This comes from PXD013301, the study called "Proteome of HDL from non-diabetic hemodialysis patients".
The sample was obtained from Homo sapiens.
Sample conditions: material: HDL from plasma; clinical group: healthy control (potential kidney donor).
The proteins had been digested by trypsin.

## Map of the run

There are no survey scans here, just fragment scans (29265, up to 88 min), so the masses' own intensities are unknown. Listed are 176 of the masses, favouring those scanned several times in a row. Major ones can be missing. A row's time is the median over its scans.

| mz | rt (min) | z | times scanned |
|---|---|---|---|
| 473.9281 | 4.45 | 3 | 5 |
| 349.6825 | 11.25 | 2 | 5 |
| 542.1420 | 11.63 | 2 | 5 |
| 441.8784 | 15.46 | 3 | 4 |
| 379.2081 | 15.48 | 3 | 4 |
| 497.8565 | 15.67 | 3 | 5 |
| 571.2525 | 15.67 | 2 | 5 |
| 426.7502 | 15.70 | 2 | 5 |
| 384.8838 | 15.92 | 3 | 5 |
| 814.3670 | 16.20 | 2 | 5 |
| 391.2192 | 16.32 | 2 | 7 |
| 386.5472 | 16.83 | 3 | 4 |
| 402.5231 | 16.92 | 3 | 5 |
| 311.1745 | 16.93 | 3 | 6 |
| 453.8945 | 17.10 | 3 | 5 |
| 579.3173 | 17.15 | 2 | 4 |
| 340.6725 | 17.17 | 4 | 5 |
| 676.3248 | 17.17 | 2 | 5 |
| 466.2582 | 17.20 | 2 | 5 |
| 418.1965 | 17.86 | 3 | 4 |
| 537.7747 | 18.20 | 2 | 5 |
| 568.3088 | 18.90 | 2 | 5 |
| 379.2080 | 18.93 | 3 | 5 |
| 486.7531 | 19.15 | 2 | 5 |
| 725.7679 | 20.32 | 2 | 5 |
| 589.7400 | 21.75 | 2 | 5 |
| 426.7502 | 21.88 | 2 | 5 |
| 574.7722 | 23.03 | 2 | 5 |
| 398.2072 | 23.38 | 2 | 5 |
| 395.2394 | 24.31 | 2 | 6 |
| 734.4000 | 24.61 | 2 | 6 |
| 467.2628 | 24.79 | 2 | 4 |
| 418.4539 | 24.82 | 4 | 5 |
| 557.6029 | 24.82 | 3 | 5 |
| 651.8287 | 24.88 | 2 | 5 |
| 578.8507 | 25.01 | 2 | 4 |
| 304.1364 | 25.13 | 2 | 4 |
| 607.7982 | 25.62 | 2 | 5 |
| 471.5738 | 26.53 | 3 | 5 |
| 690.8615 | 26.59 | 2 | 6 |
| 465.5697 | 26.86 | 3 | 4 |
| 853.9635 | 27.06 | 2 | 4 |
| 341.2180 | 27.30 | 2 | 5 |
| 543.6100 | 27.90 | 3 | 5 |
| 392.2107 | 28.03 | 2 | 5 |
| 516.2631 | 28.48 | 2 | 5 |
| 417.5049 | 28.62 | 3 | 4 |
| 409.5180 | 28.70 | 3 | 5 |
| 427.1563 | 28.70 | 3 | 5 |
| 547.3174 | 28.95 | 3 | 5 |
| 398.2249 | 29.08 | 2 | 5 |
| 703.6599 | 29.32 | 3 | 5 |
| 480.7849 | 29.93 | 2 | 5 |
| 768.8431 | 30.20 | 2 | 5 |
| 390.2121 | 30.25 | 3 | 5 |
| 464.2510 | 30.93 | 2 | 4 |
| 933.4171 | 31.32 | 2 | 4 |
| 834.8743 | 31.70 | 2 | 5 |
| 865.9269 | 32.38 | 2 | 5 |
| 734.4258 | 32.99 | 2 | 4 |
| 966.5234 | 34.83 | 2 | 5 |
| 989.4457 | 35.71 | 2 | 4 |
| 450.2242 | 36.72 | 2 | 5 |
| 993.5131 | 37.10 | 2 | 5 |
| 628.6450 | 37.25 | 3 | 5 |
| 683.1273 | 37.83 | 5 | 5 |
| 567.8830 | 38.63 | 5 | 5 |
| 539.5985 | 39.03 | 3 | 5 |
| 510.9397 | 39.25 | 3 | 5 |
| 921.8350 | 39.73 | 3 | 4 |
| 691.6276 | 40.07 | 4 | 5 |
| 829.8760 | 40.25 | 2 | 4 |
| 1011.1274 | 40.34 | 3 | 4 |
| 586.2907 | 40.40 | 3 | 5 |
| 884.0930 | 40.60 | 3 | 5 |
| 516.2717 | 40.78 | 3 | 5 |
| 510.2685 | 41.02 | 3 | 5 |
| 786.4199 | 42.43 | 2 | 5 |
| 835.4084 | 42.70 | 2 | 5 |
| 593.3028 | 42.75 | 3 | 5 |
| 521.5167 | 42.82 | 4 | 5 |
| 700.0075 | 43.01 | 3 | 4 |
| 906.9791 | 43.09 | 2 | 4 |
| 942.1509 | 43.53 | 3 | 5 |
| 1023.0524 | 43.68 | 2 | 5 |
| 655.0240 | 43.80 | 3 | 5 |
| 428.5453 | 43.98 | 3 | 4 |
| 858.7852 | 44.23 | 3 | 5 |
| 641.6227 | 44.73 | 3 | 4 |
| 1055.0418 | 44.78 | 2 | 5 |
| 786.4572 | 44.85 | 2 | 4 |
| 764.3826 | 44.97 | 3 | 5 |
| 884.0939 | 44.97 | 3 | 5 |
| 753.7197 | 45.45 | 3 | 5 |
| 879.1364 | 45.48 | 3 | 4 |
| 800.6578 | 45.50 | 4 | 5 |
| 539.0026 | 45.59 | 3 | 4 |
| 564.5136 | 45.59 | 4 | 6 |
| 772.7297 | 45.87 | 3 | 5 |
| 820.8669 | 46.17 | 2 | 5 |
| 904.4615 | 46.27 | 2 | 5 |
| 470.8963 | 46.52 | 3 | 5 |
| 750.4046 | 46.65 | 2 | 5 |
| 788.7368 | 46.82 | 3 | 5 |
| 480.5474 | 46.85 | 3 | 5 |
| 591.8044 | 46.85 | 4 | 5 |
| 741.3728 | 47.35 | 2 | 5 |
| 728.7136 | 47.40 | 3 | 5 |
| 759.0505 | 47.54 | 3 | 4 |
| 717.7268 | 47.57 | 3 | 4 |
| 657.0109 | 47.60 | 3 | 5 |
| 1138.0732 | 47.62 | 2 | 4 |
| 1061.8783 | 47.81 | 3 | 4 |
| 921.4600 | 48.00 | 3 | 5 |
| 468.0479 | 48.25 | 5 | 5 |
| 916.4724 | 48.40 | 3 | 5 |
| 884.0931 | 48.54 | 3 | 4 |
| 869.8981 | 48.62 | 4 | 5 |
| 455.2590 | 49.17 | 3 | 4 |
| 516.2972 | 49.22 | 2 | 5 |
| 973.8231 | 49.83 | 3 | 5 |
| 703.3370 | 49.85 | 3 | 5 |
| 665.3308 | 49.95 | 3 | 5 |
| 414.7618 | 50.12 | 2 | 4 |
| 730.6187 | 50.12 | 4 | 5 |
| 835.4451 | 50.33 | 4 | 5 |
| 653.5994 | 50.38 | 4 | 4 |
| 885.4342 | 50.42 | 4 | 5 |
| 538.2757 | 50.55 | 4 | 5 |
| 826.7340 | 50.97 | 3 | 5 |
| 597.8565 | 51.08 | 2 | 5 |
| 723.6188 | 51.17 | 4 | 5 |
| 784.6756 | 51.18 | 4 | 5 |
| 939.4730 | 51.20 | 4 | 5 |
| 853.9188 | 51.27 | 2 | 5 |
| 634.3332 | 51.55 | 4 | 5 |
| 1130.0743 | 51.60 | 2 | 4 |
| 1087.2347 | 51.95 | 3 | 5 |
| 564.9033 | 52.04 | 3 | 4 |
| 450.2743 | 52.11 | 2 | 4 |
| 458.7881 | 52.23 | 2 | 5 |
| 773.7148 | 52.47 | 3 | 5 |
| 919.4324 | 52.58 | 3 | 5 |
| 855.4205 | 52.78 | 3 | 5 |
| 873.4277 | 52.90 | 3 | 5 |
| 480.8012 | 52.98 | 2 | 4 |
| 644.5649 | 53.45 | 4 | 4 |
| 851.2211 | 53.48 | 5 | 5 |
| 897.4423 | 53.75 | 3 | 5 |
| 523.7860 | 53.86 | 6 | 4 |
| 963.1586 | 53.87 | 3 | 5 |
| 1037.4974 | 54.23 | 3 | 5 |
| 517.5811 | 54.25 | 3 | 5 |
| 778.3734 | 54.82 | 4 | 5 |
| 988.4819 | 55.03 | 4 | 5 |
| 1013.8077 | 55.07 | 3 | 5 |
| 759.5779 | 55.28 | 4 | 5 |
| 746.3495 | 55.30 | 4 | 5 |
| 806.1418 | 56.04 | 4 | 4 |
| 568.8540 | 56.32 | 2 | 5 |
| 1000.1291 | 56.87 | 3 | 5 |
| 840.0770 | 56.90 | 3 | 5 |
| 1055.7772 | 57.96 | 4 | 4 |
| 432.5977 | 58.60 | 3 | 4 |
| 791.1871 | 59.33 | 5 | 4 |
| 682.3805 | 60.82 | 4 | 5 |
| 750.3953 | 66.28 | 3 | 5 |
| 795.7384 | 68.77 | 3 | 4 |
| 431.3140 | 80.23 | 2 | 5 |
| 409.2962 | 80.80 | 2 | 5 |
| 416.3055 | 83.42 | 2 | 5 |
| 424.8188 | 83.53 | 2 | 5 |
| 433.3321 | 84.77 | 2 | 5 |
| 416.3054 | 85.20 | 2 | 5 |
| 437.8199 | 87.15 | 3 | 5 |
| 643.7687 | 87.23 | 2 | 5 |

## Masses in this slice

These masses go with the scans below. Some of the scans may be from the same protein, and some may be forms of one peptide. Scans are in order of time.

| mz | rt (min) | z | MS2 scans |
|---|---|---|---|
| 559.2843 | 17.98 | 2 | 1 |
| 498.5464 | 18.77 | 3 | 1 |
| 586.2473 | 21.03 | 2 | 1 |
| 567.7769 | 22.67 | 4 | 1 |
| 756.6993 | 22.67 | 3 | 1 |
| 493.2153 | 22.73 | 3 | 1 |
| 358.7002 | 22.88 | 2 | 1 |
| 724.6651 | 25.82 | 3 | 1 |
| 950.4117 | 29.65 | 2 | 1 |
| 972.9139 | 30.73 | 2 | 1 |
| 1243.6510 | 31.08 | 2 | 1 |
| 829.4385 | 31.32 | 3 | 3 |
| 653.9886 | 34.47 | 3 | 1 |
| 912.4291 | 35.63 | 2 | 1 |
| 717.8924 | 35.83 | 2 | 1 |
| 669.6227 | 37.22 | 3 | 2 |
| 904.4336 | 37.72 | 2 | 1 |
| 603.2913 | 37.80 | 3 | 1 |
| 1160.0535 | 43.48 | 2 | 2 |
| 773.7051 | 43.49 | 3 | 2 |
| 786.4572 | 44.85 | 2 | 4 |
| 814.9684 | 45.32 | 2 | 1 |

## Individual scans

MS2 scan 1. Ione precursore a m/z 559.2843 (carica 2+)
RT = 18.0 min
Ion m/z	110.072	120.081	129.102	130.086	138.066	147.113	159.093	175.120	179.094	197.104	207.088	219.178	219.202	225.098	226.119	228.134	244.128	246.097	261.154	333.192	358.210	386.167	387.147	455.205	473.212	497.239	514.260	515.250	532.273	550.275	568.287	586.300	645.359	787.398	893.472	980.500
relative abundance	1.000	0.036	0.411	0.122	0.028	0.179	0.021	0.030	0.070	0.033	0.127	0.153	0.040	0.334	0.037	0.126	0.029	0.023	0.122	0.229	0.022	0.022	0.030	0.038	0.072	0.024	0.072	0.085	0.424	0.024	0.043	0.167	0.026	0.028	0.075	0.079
Explained peaks:
y1	147.113
y2	261.154
y5	532.273
y6	645.359
y8	893.472
y9	980.500
b2	225.098
b4	473.212
b5	586.300
y1-H2O	129.102
y1-NH3	130.086
y2-NH3	244.128
y5-H2O	514.260
y5-NH3	515.250
b2-H2O	207.088
b4-H2O	455.205
b5-H2O	568.287
a2	197.104
parent-H2O²⁺	550.275
int. P[+15.9949]GTN	386.167
imm. H	110.072
imm. F	120.081
Top hit: HSTFIP[+15.9949]GTNK [70%]; else something else [30%]
From: Apolipoprotein(a) (LPA, P08519), if the peptide is right

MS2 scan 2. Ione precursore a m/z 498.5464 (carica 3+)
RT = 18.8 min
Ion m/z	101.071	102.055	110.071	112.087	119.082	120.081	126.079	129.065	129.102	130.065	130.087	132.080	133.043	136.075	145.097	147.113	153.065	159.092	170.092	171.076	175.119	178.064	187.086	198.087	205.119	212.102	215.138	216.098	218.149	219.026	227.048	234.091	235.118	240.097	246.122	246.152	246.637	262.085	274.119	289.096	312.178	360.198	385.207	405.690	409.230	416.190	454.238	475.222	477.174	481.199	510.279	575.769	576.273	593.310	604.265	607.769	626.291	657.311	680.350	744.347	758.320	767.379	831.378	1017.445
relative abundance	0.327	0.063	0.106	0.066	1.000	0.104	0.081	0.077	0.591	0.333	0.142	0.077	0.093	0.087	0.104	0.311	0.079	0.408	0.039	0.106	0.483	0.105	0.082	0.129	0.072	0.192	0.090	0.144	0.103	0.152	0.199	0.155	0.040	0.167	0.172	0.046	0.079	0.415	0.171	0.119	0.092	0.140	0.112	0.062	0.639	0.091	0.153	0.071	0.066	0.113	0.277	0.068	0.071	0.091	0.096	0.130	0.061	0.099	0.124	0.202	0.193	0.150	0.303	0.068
Explained peaks:
y1	175.119
y2	312.178
y3	409.230
y3²⁺	205.119
y4	510.279
y5	657.311
y6	744.347
y7	831.378
y7²⁺	416.190
b2	262.085
b4	477.174
y4-H2O²⁺	246.637
y6-CH4SO	680.350
y7-CH4SO	767.379
y10-H2O²⁺	607.769
a2	234.091
imm. Q	101.071
imm. H	110.071
imm. R-NH3	112.087
imm. C(cam)	133.043
imm. W	159.092
Top hit: TC[+57.0215]QSWSSM[+15.9949]TPHR [99%]
From: Apolipoprotein(a) (LPA, P08519)

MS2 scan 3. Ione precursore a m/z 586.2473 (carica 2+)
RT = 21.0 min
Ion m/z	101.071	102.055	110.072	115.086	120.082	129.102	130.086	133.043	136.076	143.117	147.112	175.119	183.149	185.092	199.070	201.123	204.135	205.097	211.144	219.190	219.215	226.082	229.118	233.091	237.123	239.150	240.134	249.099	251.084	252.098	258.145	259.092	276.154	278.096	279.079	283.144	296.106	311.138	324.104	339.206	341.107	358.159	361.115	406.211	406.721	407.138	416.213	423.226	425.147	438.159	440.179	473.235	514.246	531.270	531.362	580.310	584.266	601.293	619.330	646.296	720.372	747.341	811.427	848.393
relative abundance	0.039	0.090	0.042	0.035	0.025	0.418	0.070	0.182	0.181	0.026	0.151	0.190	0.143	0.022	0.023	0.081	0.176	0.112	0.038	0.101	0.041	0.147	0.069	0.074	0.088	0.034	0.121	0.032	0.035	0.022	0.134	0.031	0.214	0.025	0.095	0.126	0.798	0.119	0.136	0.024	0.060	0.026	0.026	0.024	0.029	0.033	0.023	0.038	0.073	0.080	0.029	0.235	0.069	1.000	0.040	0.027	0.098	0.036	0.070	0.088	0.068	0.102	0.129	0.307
Explained peaks:
y1	175.119
y4	531.270
y5	646.296
y6	747.341
y7	848.393
b2	324.104
b3	425.147
y4-NH3	514.246
b3-H2O	407.138
a1	133.043
a2	296.106
imm. Y	136.076
Top hit: C[+57.0215]YTTDPC[+57.0215]VR [99%]
From: Apolipoprotein(a) (LPA, P08519)

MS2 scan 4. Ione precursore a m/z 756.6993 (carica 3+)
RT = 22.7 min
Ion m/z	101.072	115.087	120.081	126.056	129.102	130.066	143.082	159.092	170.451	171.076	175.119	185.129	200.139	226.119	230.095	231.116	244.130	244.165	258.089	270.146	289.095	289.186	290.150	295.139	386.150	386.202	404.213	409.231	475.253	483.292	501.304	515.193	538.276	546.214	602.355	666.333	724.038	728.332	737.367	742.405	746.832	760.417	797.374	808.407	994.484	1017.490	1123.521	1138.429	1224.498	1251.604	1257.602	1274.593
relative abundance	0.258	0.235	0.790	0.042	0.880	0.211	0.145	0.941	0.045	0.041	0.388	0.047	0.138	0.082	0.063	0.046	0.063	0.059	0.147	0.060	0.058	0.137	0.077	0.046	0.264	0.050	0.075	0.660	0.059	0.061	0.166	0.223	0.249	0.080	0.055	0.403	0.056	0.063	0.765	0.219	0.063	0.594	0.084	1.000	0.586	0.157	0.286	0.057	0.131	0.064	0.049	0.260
Explained peaks:
y1	175.119
y3	409.231
y4	538.276
y5	666.333
y6	737.367
y7	808.407
y8	994.484
y9	1123.521
y10	1251.604
b2	200.139
b5	501.304
b6	602.355
b8	760.417
b10	1017.490
b12	1274.593
b5-H2O	483.292
b8-H2O	742.405
int. AA-CO	115.087
int. AA	143.082
int. PC[+57.0215]-CO	230.095
int. PC[+57.0215]	258.089
int. C[+57.0215]Q	289.095
int. PC[+57.0215]Q	386.150
int. PC[+57.0215]QE	515.193
imm. Q	101.072
imm. W	159.092
Top hit: KATTVTGTPC[+57.0215]QEWAAQEPHR [99%]
From: Apolipoprotein(a) (LPA, P08519)

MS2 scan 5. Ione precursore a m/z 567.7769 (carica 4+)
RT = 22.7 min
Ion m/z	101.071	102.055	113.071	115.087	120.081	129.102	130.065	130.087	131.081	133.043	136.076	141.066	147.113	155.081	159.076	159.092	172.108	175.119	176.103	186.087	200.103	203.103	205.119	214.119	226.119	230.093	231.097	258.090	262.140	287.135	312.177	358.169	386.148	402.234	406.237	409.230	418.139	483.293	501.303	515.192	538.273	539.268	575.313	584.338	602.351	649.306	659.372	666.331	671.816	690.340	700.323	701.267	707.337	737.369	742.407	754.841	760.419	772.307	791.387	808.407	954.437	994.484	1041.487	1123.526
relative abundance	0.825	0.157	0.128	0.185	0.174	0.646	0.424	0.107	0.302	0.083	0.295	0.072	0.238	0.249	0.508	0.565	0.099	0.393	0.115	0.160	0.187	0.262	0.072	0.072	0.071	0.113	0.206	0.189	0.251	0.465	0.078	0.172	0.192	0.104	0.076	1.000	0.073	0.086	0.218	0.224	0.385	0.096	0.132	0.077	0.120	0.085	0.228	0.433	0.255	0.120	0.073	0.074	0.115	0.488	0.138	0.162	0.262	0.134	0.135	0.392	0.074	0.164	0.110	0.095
Same neutral mass as scan 4, at another charge and at about the same time. The peaks in common include that scan's y1, y3, y4, y5, y6, y7, y8 and y9.
Explained peaks:
y1	175.119
y2	312.177
y3	409.230
y3²⁺	205.119
y4	538.273
y5	666.331
y6	737.369
y7	808.407
y8	994.484
y9	1123.526
y12²⁺	754.841
b4	402.234
b5	501.303
b6	602.351
b7	659.372
b8	760.419
y5-NH3	649.306
b5-H2O	483.293
b6-H2O	584.338
b8-H2O	742.407
int. TG-CO	131.081
int. TG-H2O	141.066
int. TG	159.076
int. AQ-CO	172.108
int. AQ	200.103
int. TT	203.103
int. PC[+57.0215]-CO	230.093
int. PC[+57.0215]	258.090
int. PC[+57.0215]Q	386.148
int. C[+57.0215]QE	418.139
int. PC[+57.0215]QE	515.192
int. PC[+57.0215]QEW	701.267
int. PC[+57.0215]QEWA	772.307
imm. Q	101.071
imm. E	102.055
imm. C(cam)	133.043
imm. W	159.092
Top hit: KATTVTGTPC[+57.0215]QEWAAQEPHR [99%]
From: Apolipoprotein(a) (LPA, P08519)

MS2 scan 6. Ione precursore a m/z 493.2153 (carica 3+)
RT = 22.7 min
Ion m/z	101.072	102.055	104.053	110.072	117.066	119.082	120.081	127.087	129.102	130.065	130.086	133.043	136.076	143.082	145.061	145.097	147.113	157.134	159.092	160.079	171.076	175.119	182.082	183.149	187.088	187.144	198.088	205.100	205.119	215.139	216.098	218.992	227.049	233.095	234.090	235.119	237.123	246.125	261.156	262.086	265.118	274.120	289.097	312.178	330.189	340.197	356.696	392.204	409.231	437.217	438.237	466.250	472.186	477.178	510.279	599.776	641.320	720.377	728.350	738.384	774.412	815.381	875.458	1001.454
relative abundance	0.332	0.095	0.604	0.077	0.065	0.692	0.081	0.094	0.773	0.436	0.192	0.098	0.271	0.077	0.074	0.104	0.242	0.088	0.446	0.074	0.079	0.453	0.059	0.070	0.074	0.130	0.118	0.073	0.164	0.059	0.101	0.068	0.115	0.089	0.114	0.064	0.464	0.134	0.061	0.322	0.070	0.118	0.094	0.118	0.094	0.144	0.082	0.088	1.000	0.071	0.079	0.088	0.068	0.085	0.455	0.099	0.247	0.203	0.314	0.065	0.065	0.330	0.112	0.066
Against scan 2, this peptide measures about 15.99 Da lighter. Recurring here: that scan's b2, b4, y1, y2, y3, y3²⁺ and y4. Shifted by that mass: that scan's y5 to 641.320, y6 to 728.350, y7 to 815.381.
Explained peaks:
y1	175.119
y2	312.178
y3	409.231
y3²⁺	205.119
y4	510.279
y5	641.320
y6	728.350
y7	815.381
y8	1001.454
b2	262.086
b4	477.178
y3-NH3	392.204
y10-H2O²⁺	599.776
a2	234.090
int. QS-H2O	198.088
int. MT-CO	205.100
int. QS	216.098
int. MT	233.095
int. PH	235.119
int. SW-CO	246.125
int. SW	274.120
int. C[+57.0215]Q	289.097
imm. Q	101.072
imm. M	104.053
imm. H	110.072
imm. C(cam)	133.043
imm. W	159.092
Top hit: TC[+57.0215]QSWSSMTPHR [99%]
From: Apolipoprotein(a) (LPA, P08519)

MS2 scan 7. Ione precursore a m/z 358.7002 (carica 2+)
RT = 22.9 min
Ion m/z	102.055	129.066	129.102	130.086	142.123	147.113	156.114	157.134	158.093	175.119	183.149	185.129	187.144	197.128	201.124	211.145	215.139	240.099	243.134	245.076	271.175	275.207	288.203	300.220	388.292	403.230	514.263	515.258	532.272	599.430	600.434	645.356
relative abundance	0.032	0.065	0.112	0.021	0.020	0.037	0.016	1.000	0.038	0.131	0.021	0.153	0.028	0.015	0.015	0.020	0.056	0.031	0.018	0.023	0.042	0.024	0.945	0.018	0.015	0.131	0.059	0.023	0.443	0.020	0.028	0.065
Explained peaks: no assignments
Top hit: no reliable match

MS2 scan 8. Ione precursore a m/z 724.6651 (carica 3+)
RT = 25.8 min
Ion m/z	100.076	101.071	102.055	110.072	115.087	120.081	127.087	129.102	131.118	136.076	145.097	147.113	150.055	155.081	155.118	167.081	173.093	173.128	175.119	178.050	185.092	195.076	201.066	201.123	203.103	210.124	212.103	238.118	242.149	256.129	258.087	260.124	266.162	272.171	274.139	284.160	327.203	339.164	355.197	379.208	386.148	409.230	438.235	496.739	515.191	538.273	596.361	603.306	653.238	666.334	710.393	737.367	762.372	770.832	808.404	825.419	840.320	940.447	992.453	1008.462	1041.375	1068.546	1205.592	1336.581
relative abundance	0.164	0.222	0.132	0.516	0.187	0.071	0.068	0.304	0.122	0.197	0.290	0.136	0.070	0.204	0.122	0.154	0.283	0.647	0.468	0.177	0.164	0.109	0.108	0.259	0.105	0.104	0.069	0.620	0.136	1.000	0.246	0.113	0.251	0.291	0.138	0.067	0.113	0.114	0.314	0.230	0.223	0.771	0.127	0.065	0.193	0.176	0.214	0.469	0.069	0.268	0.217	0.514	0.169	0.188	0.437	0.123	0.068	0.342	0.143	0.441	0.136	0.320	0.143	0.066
Relative to scan 4, the neutral mass is about 96.10 Da lighter. Shared peaks include scan 4's y1, y3, y4, y5, y6 and y7.
Explained peaks:
y1	175.119
y3	409.230
y4	538.273
y5	666.334
y6	737.367
y7	808.404
y12²⁺	770.832
b2	173.093
b3	274.139
y8-H2O	1008.462
b2-H2O	155.081
b3-H2O	256.129
b4-H2O	355.197
a2	145.097
int. TV-CO	173.128
int. TT-H2O	185.092
int. TV	201.123
int. TT	203.103
int. TGT	260.124
int. PC[+57.0215]Q	386.148
int. PC[+57.0215]QE	515.191
imm. Q	101.071
imm. E	102.055
imm. H	110.072
Top hit: ATTVTGTPC[+57.0215]QEW[+31.9898]AAQEPHR [85%]; else something else [15%]
From: Apolipoprotein(a) (LPA, P08519)

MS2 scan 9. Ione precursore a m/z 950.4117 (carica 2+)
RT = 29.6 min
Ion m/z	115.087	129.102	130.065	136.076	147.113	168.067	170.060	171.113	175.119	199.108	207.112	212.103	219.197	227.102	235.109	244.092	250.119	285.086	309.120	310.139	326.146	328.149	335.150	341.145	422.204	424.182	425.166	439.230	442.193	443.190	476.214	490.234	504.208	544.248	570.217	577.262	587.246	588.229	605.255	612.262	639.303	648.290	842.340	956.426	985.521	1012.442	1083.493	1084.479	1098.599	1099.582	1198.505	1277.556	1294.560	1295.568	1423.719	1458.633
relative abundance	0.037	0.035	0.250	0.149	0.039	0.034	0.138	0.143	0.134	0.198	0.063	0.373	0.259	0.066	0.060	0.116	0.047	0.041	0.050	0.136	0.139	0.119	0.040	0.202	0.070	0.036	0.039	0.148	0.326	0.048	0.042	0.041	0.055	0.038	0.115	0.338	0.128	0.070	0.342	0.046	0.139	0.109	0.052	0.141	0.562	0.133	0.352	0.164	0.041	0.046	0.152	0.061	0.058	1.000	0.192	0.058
Explained peaks:
y1	175.119
y2	335.150
y4	612.262
y6	842.340
y8	1012.442
y9	1083.493
y10	1198.505
y11	1295.568
y11²⁺	648.290
y12	1458.633
b2	199.108
b3	328.149
b4	442.193
b5	605.255
y11-H2O	1277.556
b3-H2O	310.139
b4-H2O	424.182
b4-NH3	425.166
b5-H2O	587.246
b5-NH3	588.229
a2	171.113
a5	577.262
int. PE	227.102
int. EN	244.092
int. PEN	341.145
int. PENY	504.208
imm. Y	136.076
Top hit: TPENYPN[+0.9840]AGLTENYC[+57.0215]R [99%]
From: Apolipoprotein(a) (LPA, P08519)

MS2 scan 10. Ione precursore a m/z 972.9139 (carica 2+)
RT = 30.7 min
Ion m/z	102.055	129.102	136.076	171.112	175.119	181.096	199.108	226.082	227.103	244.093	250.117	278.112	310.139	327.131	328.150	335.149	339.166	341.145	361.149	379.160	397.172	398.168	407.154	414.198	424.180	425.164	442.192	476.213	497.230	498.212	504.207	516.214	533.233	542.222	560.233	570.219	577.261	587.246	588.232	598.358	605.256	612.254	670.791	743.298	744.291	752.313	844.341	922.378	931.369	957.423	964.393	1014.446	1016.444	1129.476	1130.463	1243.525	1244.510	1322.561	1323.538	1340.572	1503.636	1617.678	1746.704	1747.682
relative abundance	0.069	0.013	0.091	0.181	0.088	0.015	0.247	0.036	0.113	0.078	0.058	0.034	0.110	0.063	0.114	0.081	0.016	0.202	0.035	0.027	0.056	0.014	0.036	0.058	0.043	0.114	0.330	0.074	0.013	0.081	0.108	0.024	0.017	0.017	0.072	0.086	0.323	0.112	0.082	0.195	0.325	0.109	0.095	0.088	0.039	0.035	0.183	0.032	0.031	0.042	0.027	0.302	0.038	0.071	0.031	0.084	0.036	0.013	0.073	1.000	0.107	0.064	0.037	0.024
Explained peaks:
y1	175.119
y2	335.149
y3	498.212
y4	612.254
y5	743.298
y6	844.341
y7	957.423
y8	1014.446
y9	1129.476
y10	1243.525
y11	1340.572
y11²⁺	670.791
y12	1503.636
y12²⁺	752.313
y13	1617.678
y14	1746.704
b2	199.108
b3	328.150
b4	442.192
b5	605.256
b8	931.369
y11-H2O	1322.561
y11-NH3	1323.538
b2-H2O	181.096
b3-H2O	310.139
b4-H2O	424.180
b4-NH3	425.164
b5-H2O	587.246
b5-NH3	588.232
a2	171.112
a4	414.198
a5	577.261
parent-NH3²⁺	964.393
int. EN-H2O	226.082
int. PE	227.103
int. EN	244.093
int. NY-CO	250.117
int. NY	278.112
int. PND	327.131
int. PEN	341.145
int. ENY	407.154
int. PENY	504.207
imm. E	102.055
imm. Y	136.076
Top hit: TPENYPNDGLTMNYC[+57.0215]R [99%]
From: Apolipoprotein(a) (LPA, P08519)

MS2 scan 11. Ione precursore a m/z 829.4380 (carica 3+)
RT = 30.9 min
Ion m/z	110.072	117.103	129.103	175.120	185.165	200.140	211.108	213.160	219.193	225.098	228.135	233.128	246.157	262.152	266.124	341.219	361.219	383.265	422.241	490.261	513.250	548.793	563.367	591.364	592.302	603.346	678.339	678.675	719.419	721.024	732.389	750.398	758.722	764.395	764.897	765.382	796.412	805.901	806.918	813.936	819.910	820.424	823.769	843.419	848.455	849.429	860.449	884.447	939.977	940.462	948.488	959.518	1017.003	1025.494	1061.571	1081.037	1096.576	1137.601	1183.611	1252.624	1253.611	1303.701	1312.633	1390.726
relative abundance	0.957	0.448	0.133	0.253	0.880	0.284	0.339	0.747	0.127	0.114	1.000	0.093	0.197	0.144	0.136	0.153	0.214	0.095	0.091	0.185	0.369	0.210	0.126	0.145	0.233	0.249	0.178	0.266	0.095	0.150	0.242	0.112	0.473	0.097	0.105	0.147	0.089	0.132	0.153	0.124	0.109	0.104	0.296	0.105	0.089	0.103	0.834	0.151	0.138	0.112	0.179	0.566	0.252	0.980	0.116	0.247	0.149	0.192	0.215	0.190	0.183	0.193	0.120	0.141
Explained peaks:
y1	175.120
y2	262.152
y3	361.219
y4	490.261
y5	603.346
y6	732.389
y7	860.449
y8	959.518
y9	1096.576
y9²⁺	548.793
y10	1183.611
y10²⁺	592.302
y11	1312.633
y15²⁺	884.447
y16²⁺	948.488
y17²⁺	1017.003
y19²⁺	1081.037
y19³⁺	721.024
y20³⁺	758.722
y21³⁺	796.412
b2	213.160
b4	383.265
b6	591.364
b7	719.419
b8	848.455
b10	1061.571
b12	1303.701
b13	1390.726
b14²⁺	764.395
b15²⁺	813.936
y7-NH3	843.419
y16-NH3²⁺	939.977
a2	185.165
a6	563.367
parent-NH3³⁺	823.769
int. NL-CO	200.140
int. SH	225.098
int. NL	228.135
int. HQ	266.124
imm. H	110.072
b14²⁺ M+1	764.897
Top hit: VILGAHQEVNLESHVQEIEVSR [99%]
From: Apolipoprotein(a) (LPA, P08519)

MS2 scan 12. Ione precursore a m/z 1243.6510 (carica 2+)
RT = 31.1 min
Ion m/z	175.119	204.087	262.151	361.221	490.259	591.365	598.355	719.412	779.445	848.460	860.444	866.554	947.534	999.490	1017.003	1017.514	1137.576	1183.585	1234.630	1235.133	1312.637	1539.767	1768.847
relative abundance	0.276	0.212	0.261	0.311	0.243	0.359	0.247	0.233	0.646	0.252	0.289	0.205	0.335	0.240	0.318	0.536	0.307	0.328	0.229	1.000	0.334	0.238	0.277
Same neutral mass as scan 11, in a different charge state and at about the same time. Shared peaks include scan 11's b8, y1, y2, y3, y4, y7, y11 and y17²⁺.
Explained peaks:
y1	175.119
y2	262.151
y3	361.221
y4	490.259
y7	860.444
y10	1183.585
y11	1312.637
y13	1539.767
y17²⁺	1017.003
y20²⁺	1137.576
b6	591.365
b7	719.412
b8	848.460
b9	947.534
parent-H2O²⁺	1234.630
parent-NH3²⁺	1235.133
Top hit: VILGAHQEVNLESHVQEIEVSR [99%]
From: Apolipoprotein(a) (LPA, P08519)

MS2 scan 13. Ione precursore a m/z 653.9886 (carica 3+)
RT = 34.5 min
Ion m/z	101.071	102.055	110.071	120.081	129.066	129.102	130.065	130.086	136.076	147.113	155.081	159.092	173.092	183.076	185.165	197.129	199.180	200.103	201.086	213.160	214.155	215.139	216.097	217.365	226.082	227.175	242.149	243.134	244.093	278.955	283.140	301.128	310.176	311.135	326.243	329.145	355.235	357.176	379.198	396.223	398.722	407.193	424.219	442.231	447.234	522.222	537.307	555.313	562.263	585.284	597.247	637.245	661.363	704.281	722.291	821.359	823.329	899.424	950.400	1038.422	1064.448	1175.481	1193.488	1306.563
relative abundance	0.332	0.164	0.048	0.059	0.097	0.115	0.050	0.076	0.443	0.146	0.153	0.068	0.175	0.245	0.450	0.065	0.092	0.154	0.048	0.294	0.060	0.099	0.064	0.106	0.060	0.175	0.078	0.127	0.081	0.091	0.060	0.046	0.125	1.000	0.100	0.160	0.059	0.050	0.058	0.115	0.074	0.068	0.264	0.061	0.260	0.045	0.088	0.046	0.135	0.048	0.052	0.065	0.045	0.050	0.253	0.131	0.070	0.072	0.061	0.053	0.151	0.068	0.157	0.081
Explained peaks:
y1	147.113
y2	310.176
y3	447.234
y4	562.263
y5	722.291
y6	821.359
y7	950.400
y8	1064.448
y9	1193.488
y9²⁺	597.247
y10	1306.563
b2	201.086
b3	329.145
b4	442.231
b5	555.313
y1-H2O	129.102
y1-NH3	130.086
y9-H2O	1175.481
b2-H2O	183.076
b3-H2O	311.135
b4-H2O	424.219
b5-H2O	537.307
a1	102.055
a2	173.092
int. LV-CO	185.165
int. LL-CO	199.180
int. AQ	200.103
int. LV	213.160
int. QL-CO	214.155
int. IE-CO	215.139
int. EN-CO	216.097
int. EN-H2O	226.082
int. LL	227.175
int. QL	242.149
int. IE	243.134
int. EN	244.093
int. HY	301.128
int. LLV	326.243
int. QLL	355.235
int. IEN	357.176
imm. Q	101.071
imm. H	110.071
imm. Y	136.076
Top hit: EAQLLVIENEVC[+57.0215]N[+0.9840]HYK [99%]
From: Apolipoprotein(a) (LPA, P08519)

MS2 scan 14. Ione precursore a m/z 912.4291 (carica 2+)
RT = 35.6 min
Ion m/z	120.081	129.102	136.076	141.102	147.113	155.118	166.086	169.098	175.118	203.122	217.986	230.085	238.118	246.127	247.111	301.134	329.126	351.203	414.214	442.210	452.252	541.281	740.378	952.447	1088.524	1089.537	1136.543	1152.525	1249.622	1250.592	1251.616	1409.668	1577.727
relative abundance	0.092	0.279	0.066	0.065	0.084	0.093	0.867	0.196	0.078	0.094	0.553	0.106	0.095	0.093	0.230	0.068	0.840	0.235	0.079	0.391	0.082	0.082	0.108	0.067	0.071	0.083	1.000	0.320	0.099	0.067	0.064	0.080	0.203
Explained peaks:
y1	175.118
y6	740.378
y8	952.447
y10	1136.543
y11	1249.622
y12	1409.668
y14	1577.727
b2	247.111
b4-CH4SO	351.203
int. PAC[+57.0215]	329.126
int. PAC[+57.0215]L	442.210
imm. Y	136.076
Top hit: VM[+15.9949]PAC[+57.0215]LPSPDYMVTAR [90%]
From: Apolipoprotein(a) (LPA, P08519)

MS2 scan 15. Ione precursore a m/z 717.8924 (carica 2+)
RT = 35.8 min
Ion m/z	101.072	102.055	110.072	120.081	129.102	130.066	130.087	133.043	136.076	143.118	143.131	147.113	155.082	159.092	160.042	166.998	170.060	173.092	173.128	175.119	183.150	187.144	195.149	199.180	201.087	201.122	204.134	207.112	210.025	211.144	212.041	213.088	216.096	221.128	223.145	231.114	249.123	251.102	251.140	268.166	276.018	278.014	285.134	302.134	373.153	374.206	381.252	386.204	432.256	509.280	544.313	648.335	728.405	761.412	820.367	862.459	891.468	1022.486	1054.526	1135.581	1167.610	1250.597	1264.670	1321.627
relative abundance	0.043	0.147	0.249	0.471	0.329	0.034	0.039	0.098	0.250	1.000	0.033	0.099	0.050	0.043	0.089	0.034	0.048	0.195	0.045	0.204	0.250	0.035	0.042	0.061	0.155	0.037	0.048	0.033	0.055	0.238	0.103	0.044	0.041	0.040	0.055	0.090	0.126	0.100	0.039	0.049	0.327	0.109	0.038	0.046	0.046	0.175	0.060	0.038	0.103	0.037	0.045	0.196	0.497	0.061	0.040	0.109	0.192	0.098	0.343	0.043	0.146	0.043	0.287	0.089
Explained peaks:
y1	175.119
y7	728.405
y8	891.468
y9	1054.526
y10	1167.610
y11	1264.670
b2	268.166
b3	381.252
b4	544.313
a1	143.118
int. PLY	374.206
imm. Y	136.076
Top hit: [+57.0215]-IPLYYPNAGLTR [85%]; else something else [15%]
From: Apolipoprotein(a) (LPA, P08519)

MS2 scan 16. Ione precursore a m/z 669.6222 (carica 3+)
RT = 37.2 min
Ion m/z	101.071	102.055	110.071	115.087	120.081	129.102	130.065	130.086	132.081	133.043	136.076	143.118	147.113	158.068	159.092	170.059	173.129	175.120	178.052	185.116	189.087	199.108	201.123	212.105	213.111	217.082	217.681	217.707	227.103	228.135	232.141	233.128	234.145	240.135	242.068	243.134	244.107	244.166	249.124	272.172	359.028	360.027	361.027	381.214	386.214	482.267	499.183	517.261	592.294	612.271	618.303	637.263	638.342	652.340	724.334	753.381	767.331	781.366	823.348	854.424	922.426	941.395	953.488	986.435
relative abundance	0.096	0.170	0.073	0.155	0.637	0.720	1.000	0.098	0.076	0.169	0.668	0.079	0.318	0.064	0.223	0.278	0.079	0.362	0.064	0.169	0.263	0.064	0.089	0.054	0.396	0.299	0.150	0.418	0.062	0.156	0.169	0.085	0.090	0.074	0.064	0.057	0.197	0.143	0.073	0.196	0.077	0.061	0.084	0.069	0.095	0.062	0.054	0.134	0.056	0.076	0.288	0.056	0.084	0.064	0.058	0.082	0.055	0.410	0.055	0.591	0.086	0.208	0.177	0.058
Explained peaks:
y1	175.120
y2	272.172
y3	386.214
y4	517.261
y5	618.303
y6	781.366
y7	941.395
b2	212.105
b5	499.183
b6	612.271
imm. C(cam)	133.043
imm. Y	136.076
imm. W	159.092
Top hit: NPDGDINGPWC[+57.0215]YTMNPR [99%]
From: Apolipoprotein(a) (LPA, P08519)

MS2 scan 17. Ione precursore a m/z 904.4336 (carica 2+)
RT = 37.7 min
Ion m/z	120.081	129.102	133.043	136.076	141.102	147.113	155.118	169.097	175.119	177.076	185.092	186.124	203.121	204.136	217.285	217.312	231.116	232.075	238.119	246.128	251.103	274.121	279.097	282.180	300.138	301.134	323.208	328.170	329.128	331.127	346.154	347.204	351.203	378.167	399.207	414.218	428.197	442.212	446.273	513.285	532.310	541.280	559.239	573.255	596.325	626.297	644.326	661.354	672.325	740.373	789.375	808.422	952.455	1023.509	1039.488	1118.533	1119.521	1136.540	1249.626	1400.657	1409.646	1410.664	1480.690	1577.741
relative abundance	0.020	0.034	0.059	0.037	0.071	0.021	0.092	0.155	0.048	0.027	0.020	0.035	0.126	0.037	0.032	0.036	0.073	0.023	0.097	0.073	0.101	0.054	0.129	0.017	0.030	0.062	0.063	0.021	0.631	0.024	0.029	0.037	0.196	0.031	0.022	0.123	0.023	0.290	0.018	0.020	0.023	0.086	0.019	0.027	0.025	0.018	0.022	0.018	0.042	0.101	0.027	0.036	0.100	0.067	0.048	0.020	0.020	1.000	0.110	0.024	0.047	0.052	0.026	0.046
Against scan 14, this peptide measures about 15.99 Da lighter. The peaks in common include that scan's y1, y6, y8, y10, y11, y12 and y14. Shifted by that mass: that scan's b2 to 231.116.
Explained peaks:
y1	175.119
y3	347.204
y4	446.273
y6	740.373
y8	952.455
y9	1039.488
y10	1136.540
y11	1249.626
y12	1409.646
y13	1480.690
y14	1577.741
y14²⁺	789.375
b2	231.116
b3	328.170
b4	399.207
b5	559.239
b6	672.325
y10-H2O	1118.533
y10-NH3	1119.521
a2	203.121
a6	644.326
int. MPA	300.138
int. PAC[+57.0215]	329.128
int. PAC[+57.0215]L	442.212
int. PAC[+57.0215]LPS	626.297
imm. C(cam)	133.043
imm. Y	136.076
Top hit: VMPAC[+57.0215]LPSPDYMVTAR [99%]
From: Apolipoprotein(a) (LPA, P08519)

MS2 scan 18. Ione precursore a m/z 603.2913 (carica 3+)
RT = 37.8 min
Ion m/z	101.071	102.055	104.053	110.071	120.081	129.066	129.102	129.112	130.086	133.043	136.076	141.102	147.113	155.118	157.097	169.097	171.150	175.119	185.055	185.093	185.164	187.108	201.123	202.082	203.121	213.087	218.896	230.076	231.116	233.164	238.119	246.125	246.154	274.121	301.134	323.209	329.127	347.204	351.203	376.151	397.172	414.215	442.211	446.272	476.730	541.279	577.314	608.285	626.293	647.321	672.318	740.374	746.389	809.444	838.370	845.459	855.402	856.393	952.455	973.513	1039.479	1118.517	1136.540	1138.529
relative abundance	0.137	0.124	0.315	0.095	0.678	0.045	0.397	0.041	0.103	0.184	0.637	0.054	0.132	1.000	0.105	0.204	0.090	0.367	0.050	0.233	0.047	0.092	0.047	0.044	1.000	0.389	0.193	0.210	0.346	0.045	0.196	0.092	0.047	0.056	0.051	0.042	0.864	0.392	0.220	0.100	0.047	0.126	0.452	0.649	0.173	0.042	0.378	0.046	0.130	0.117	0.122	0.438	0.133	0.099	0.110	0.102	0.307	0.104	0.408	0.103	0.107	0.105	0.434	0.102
The same neutral mass as scan 17, in a different charge state and at about the same time. The peaks in common include that scan's b6, y1, y3, y4, y6, y8, y9 and y10.
Explained peaks:
y1	175.119
y2	246.154
y3	347.204
y4	446.272
y5	577.314
y6	740.374
y7	855.402
y8	952.455
y8²⁺	476.730
y9	1039.479
y10	1136.540
b2	231.116
b6	672.318
y7-NH3	838.370
y10-H2O	1118.517
a2	203.121
int. PA-CO	141.102
int. PS-CO	157.097
int. PA	169.097
int. PS	185.093
int. VT	201.123
int. PD	213.087
int. C[+57.0215]L-CO	246.125
int. C[+57.0215]L	274.121
int. PAC[+57.0215]	329.127
int. PDY	376.151
int. PSPD	397.172
int. PAC[+57.0215]L	442.211
int. PAC[+57.0215]LPS	626.293
imm. M	104.053
imm. R	129.112
imm. C(cam)	133.043
imm. Y	136.076
Top hit: VMPAC[+57.0215]LPSPDYMVTAR [99%]
From: Apolipoprotein(a) (LPA, P08519)

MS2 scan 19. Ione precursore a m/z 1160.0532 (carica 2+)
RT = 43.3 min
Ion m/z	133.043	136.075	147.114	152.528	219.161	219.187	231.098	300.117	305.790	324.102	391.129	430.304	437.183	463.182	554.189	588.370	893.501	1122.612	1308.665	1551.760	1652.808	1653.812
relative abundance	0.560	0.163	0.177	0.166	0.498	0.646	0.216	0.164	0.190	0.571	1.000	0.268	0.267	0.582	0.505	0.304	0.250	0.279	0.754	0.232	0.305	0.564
Explained peaks:
y1	147.114
y4	430.304
y6	588.370
y9	893.501
y11	1122.612
y13	1308.665
y15	1551.760
y16	1652.808
b2	231.098
b3	391.129
b4	554.189
int. C[+57.0215]Y	324.102
int. C[+57.0215]YI	437.183
imm. C(cam)	133.043
imm. Y	136.075
y16 M+1	1653.812
Top hit: TEC[+57.0215]YITGWGETQGTFGTGLLK [99%]
From: Apolipoprotein(a) (LPA, P08519)

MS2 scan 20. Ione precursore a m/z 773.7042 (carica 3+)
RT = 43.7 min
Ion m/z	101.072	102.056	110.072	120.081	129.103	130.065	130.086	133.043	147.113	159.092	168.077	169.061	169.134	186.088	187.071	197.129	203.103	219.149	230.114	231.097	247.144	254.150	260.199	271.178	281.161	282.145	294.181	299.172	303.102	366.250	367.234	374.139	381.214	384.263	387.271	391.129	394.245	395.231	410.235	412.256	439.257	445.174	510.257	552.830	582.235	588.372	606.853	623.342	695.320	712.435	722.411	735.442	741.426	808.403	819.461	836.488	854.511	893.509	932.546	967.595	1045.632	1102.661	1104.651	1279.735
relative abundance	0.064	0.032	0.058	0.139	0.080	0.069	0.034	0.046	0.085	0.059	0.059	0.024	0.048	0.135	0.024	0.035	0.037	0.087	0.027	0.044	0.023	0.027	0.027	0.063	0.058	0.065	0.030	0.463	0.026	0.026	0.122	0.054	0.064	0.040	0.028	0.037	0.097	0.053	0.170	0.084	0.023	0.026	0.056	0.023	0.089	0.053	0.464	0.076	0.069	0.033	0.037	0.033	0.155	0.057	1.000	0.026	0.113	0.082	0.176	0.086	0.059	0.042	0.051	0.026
The same neutral mass as scan 19, at another charge and at about the same time. Recurring here: scan 19's b2, b3, y1, y6 and y9.
Explained peaks:
y1	147.113
y2	260.199
y6	588.372
y7	735.442
y8	836.488
y9	893.509
b2	231.097
b3	391.129
y1-H2O	129.103
y1-NH3	130.086
y8-NH3	819.461
y8-NH3²⁺	410.235
a2	203.103
imm. Q	101.072
imm. E	102.056
imm. F	120.081
imm. C(cam)	133.043
imm. W	159.092
Top hit: TEC[+57.0215]YITGWGETQGTFGTGLLK [90%]
From: Apolipoprotein(a) (LPA, P08519)

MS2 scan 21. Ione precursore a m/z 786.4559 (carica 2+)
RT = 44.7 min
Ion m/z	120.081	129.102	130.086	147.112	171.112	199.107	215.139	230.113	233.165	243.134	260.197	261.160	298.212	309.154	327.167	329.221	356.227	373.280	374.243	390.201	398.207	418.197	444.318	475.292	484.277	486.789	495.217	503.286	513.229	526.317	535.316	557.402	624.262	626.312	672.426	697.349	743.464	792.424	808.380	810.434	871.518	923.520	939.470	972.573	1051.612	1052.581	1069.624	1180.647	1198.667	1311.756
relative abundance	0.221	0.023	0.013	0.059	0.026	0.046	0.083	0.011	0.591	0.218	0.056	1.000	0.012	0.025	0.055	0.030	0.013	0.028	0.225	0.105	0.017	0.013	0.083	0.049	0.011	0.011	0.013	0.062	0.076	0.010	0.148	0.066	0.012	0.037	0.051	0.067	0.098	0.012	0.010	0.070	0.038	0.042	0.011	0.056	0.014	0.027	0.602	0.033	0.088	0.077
Explained peaks:
y1	147.112
y2	260.197
y3	373.280
y4	444.318
y5	557.402
y6	672.426
y7	743.464
y8	871.518
y9	972.573
y9²⁺	486.789
y10	1069.624
y10²⁺	535.316
y11	1198.667
y12	1311.756
b2	261.160
b3	374.243
b4	503.286
y1-H2O	129.102
y1-NH3	130.086
y10-H2O	1051.612
y11-H2O	1180.647
a2	233.165
a4	475.292
int. PT-CO	171.112
int. PT	199.107
int. LE-CO	215.139
int. TQ	230.113
int. LE	243.134
int. IAL	298.212
int. PTQ-H2O	309.154
int. PTQ	327.167
int. FLE	390.201
int. PTQAD	513.229
int. PTQADI	626.312
imm. F	120.081
Top hit: LFLEPTQADIALLK [99%]
From: Apolipoprotein(a) (LPA, P08519)

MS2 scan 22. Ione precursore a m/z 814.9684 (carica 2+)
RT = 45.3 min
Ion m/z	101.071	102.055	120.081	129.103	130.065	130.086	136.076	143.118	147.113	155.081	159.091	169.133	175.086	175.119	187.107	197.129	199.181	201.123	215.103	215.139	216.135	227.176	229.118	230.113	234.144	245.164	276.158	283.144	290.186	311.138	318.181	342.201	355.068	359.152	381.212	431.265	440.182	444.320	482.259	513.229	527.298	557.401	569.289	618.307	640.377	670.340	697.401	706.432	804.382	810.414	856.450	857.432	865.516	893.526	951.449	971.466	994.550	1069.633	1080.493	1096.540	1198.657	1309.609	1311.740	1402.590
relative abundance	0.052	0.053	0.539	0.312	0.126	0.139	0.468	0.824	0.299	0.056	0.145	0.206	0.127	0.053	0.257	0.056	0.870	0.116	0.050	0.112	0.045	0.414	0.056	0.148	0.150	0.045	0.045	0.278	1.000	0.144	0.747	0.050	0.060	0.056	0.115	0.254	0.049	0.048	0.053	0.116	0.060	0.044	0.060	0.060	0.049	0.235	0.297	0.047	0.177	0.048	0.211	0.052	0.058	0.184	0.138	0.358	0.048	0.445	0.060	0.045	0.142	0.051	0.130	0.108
Explained peaks:
y1	147.113
y4	444.320
y5	557.401
y10	1069.633
y11	1198.657
y12	1311.740
b2	318.181
b3	431.265
y1-H2O	129.103
y1-NH3	130.086
a1	143.118
a2	290.186
int. PTQAD	513.229
imm. Q	101.071
imm. E	102.055
imm. F	120.081
Top hit: [+57.0215]-LFLEPTQADIALLK [35%]; else something else [65%]
From: Apolipoprotein(a) (LPA, P08519), if the peptide is right

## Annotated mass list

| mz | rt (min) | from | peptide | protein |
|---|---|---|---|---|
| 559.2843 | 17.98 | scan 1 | HSTFIP[+15.9949]GTNK (uncertain) | LPA, if the peptide is right |
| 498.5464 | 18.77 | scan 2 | TC[+57.0215]QSWSSM[+15.9949]TPHR | LPA |
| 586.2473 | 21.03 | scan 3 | C[+57.0215]YTTDPC[+57.0215]VR | LPA |
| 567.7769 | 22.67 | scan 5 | KATTVTGTPC[+57.0215]QEWAAQEPHR | LPA |
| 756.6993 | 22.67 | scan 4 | KATTVTGTPC[+57.0215]QEWAAQEPHR | LPA |
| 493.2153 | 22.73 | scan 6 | TC[+57.0215]QSWSSMTPHR | LPA |
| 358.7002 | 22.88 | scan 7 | unknown | - |
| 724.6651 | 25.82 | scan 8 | ATTVTGTPC[+57.0215]QEW[+31.9898]AAQEPHR | LPA |
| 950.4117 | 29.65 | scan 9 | TPENYPN[+0.9840]AGLTENYC[+57.0215]R | LPA |
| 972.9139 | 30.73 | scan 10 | TPENYPNDGLTMNYC[+57.0215]R | LPA |
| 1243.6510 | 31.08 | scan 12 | VILGAHQEVNLESHVQEIEVSR | LPA |
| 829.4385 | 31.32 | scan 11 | VILGAHQEVNLESHVQEIEVSR | LPA |
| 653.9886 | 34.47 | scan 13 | EAQLLVIENEVC[+57.0215]N[+0.9840]HYK | LPA |
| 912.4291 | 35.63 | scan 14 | VM[+15.9949]PAC[+57.0215]LPSPDYMVTAR | LPA |
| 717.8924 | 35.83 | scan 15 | [+57.0215]-IPLYYPNAGLTR | LPA |
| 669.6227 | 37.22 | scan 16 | NPDGDINGPWC[+57.0215]YTMNPR | LPA |
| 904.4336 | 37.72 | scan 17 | VMPAC[+57.0215]LPSPDYMVTAR | LPA |
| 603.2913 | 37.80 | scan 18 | VMPAC[+57.0215]LPSPDYMVTAR | LPA |
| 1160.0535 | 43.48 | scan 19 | TEC[+57.0215]YITGWGETQGTFGTGLLK | LPA |
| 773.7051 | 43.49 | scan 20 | TEC[+57.0215]YITGWGETQGTFGTGLLK | LPA |
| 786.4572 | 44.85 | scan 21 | LFLEPTQADIALLK | LPA |
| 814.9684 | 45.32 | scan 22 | [+57.0215]-LFLEPTQADIALLK (only a guess) | LPA, if the peptide is right |

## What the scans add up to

- Scans 2, 3, 4, 5, 6, 8, 9, 10, 11, 12, 13, 14, 15, 16, 17, 18, 19, 20 and 21: 13 peptides of Apolipoprotein(a) (LPA, P08519). These scans cover residues 1423-1434, 1537-1552, 1562-1570, 1636-1647, 1651-1666, 1732-1751, 1772-1788, 1874-1909 and 1920-1972 of its 2040 residues. Scans 1 and 22 may belong here too.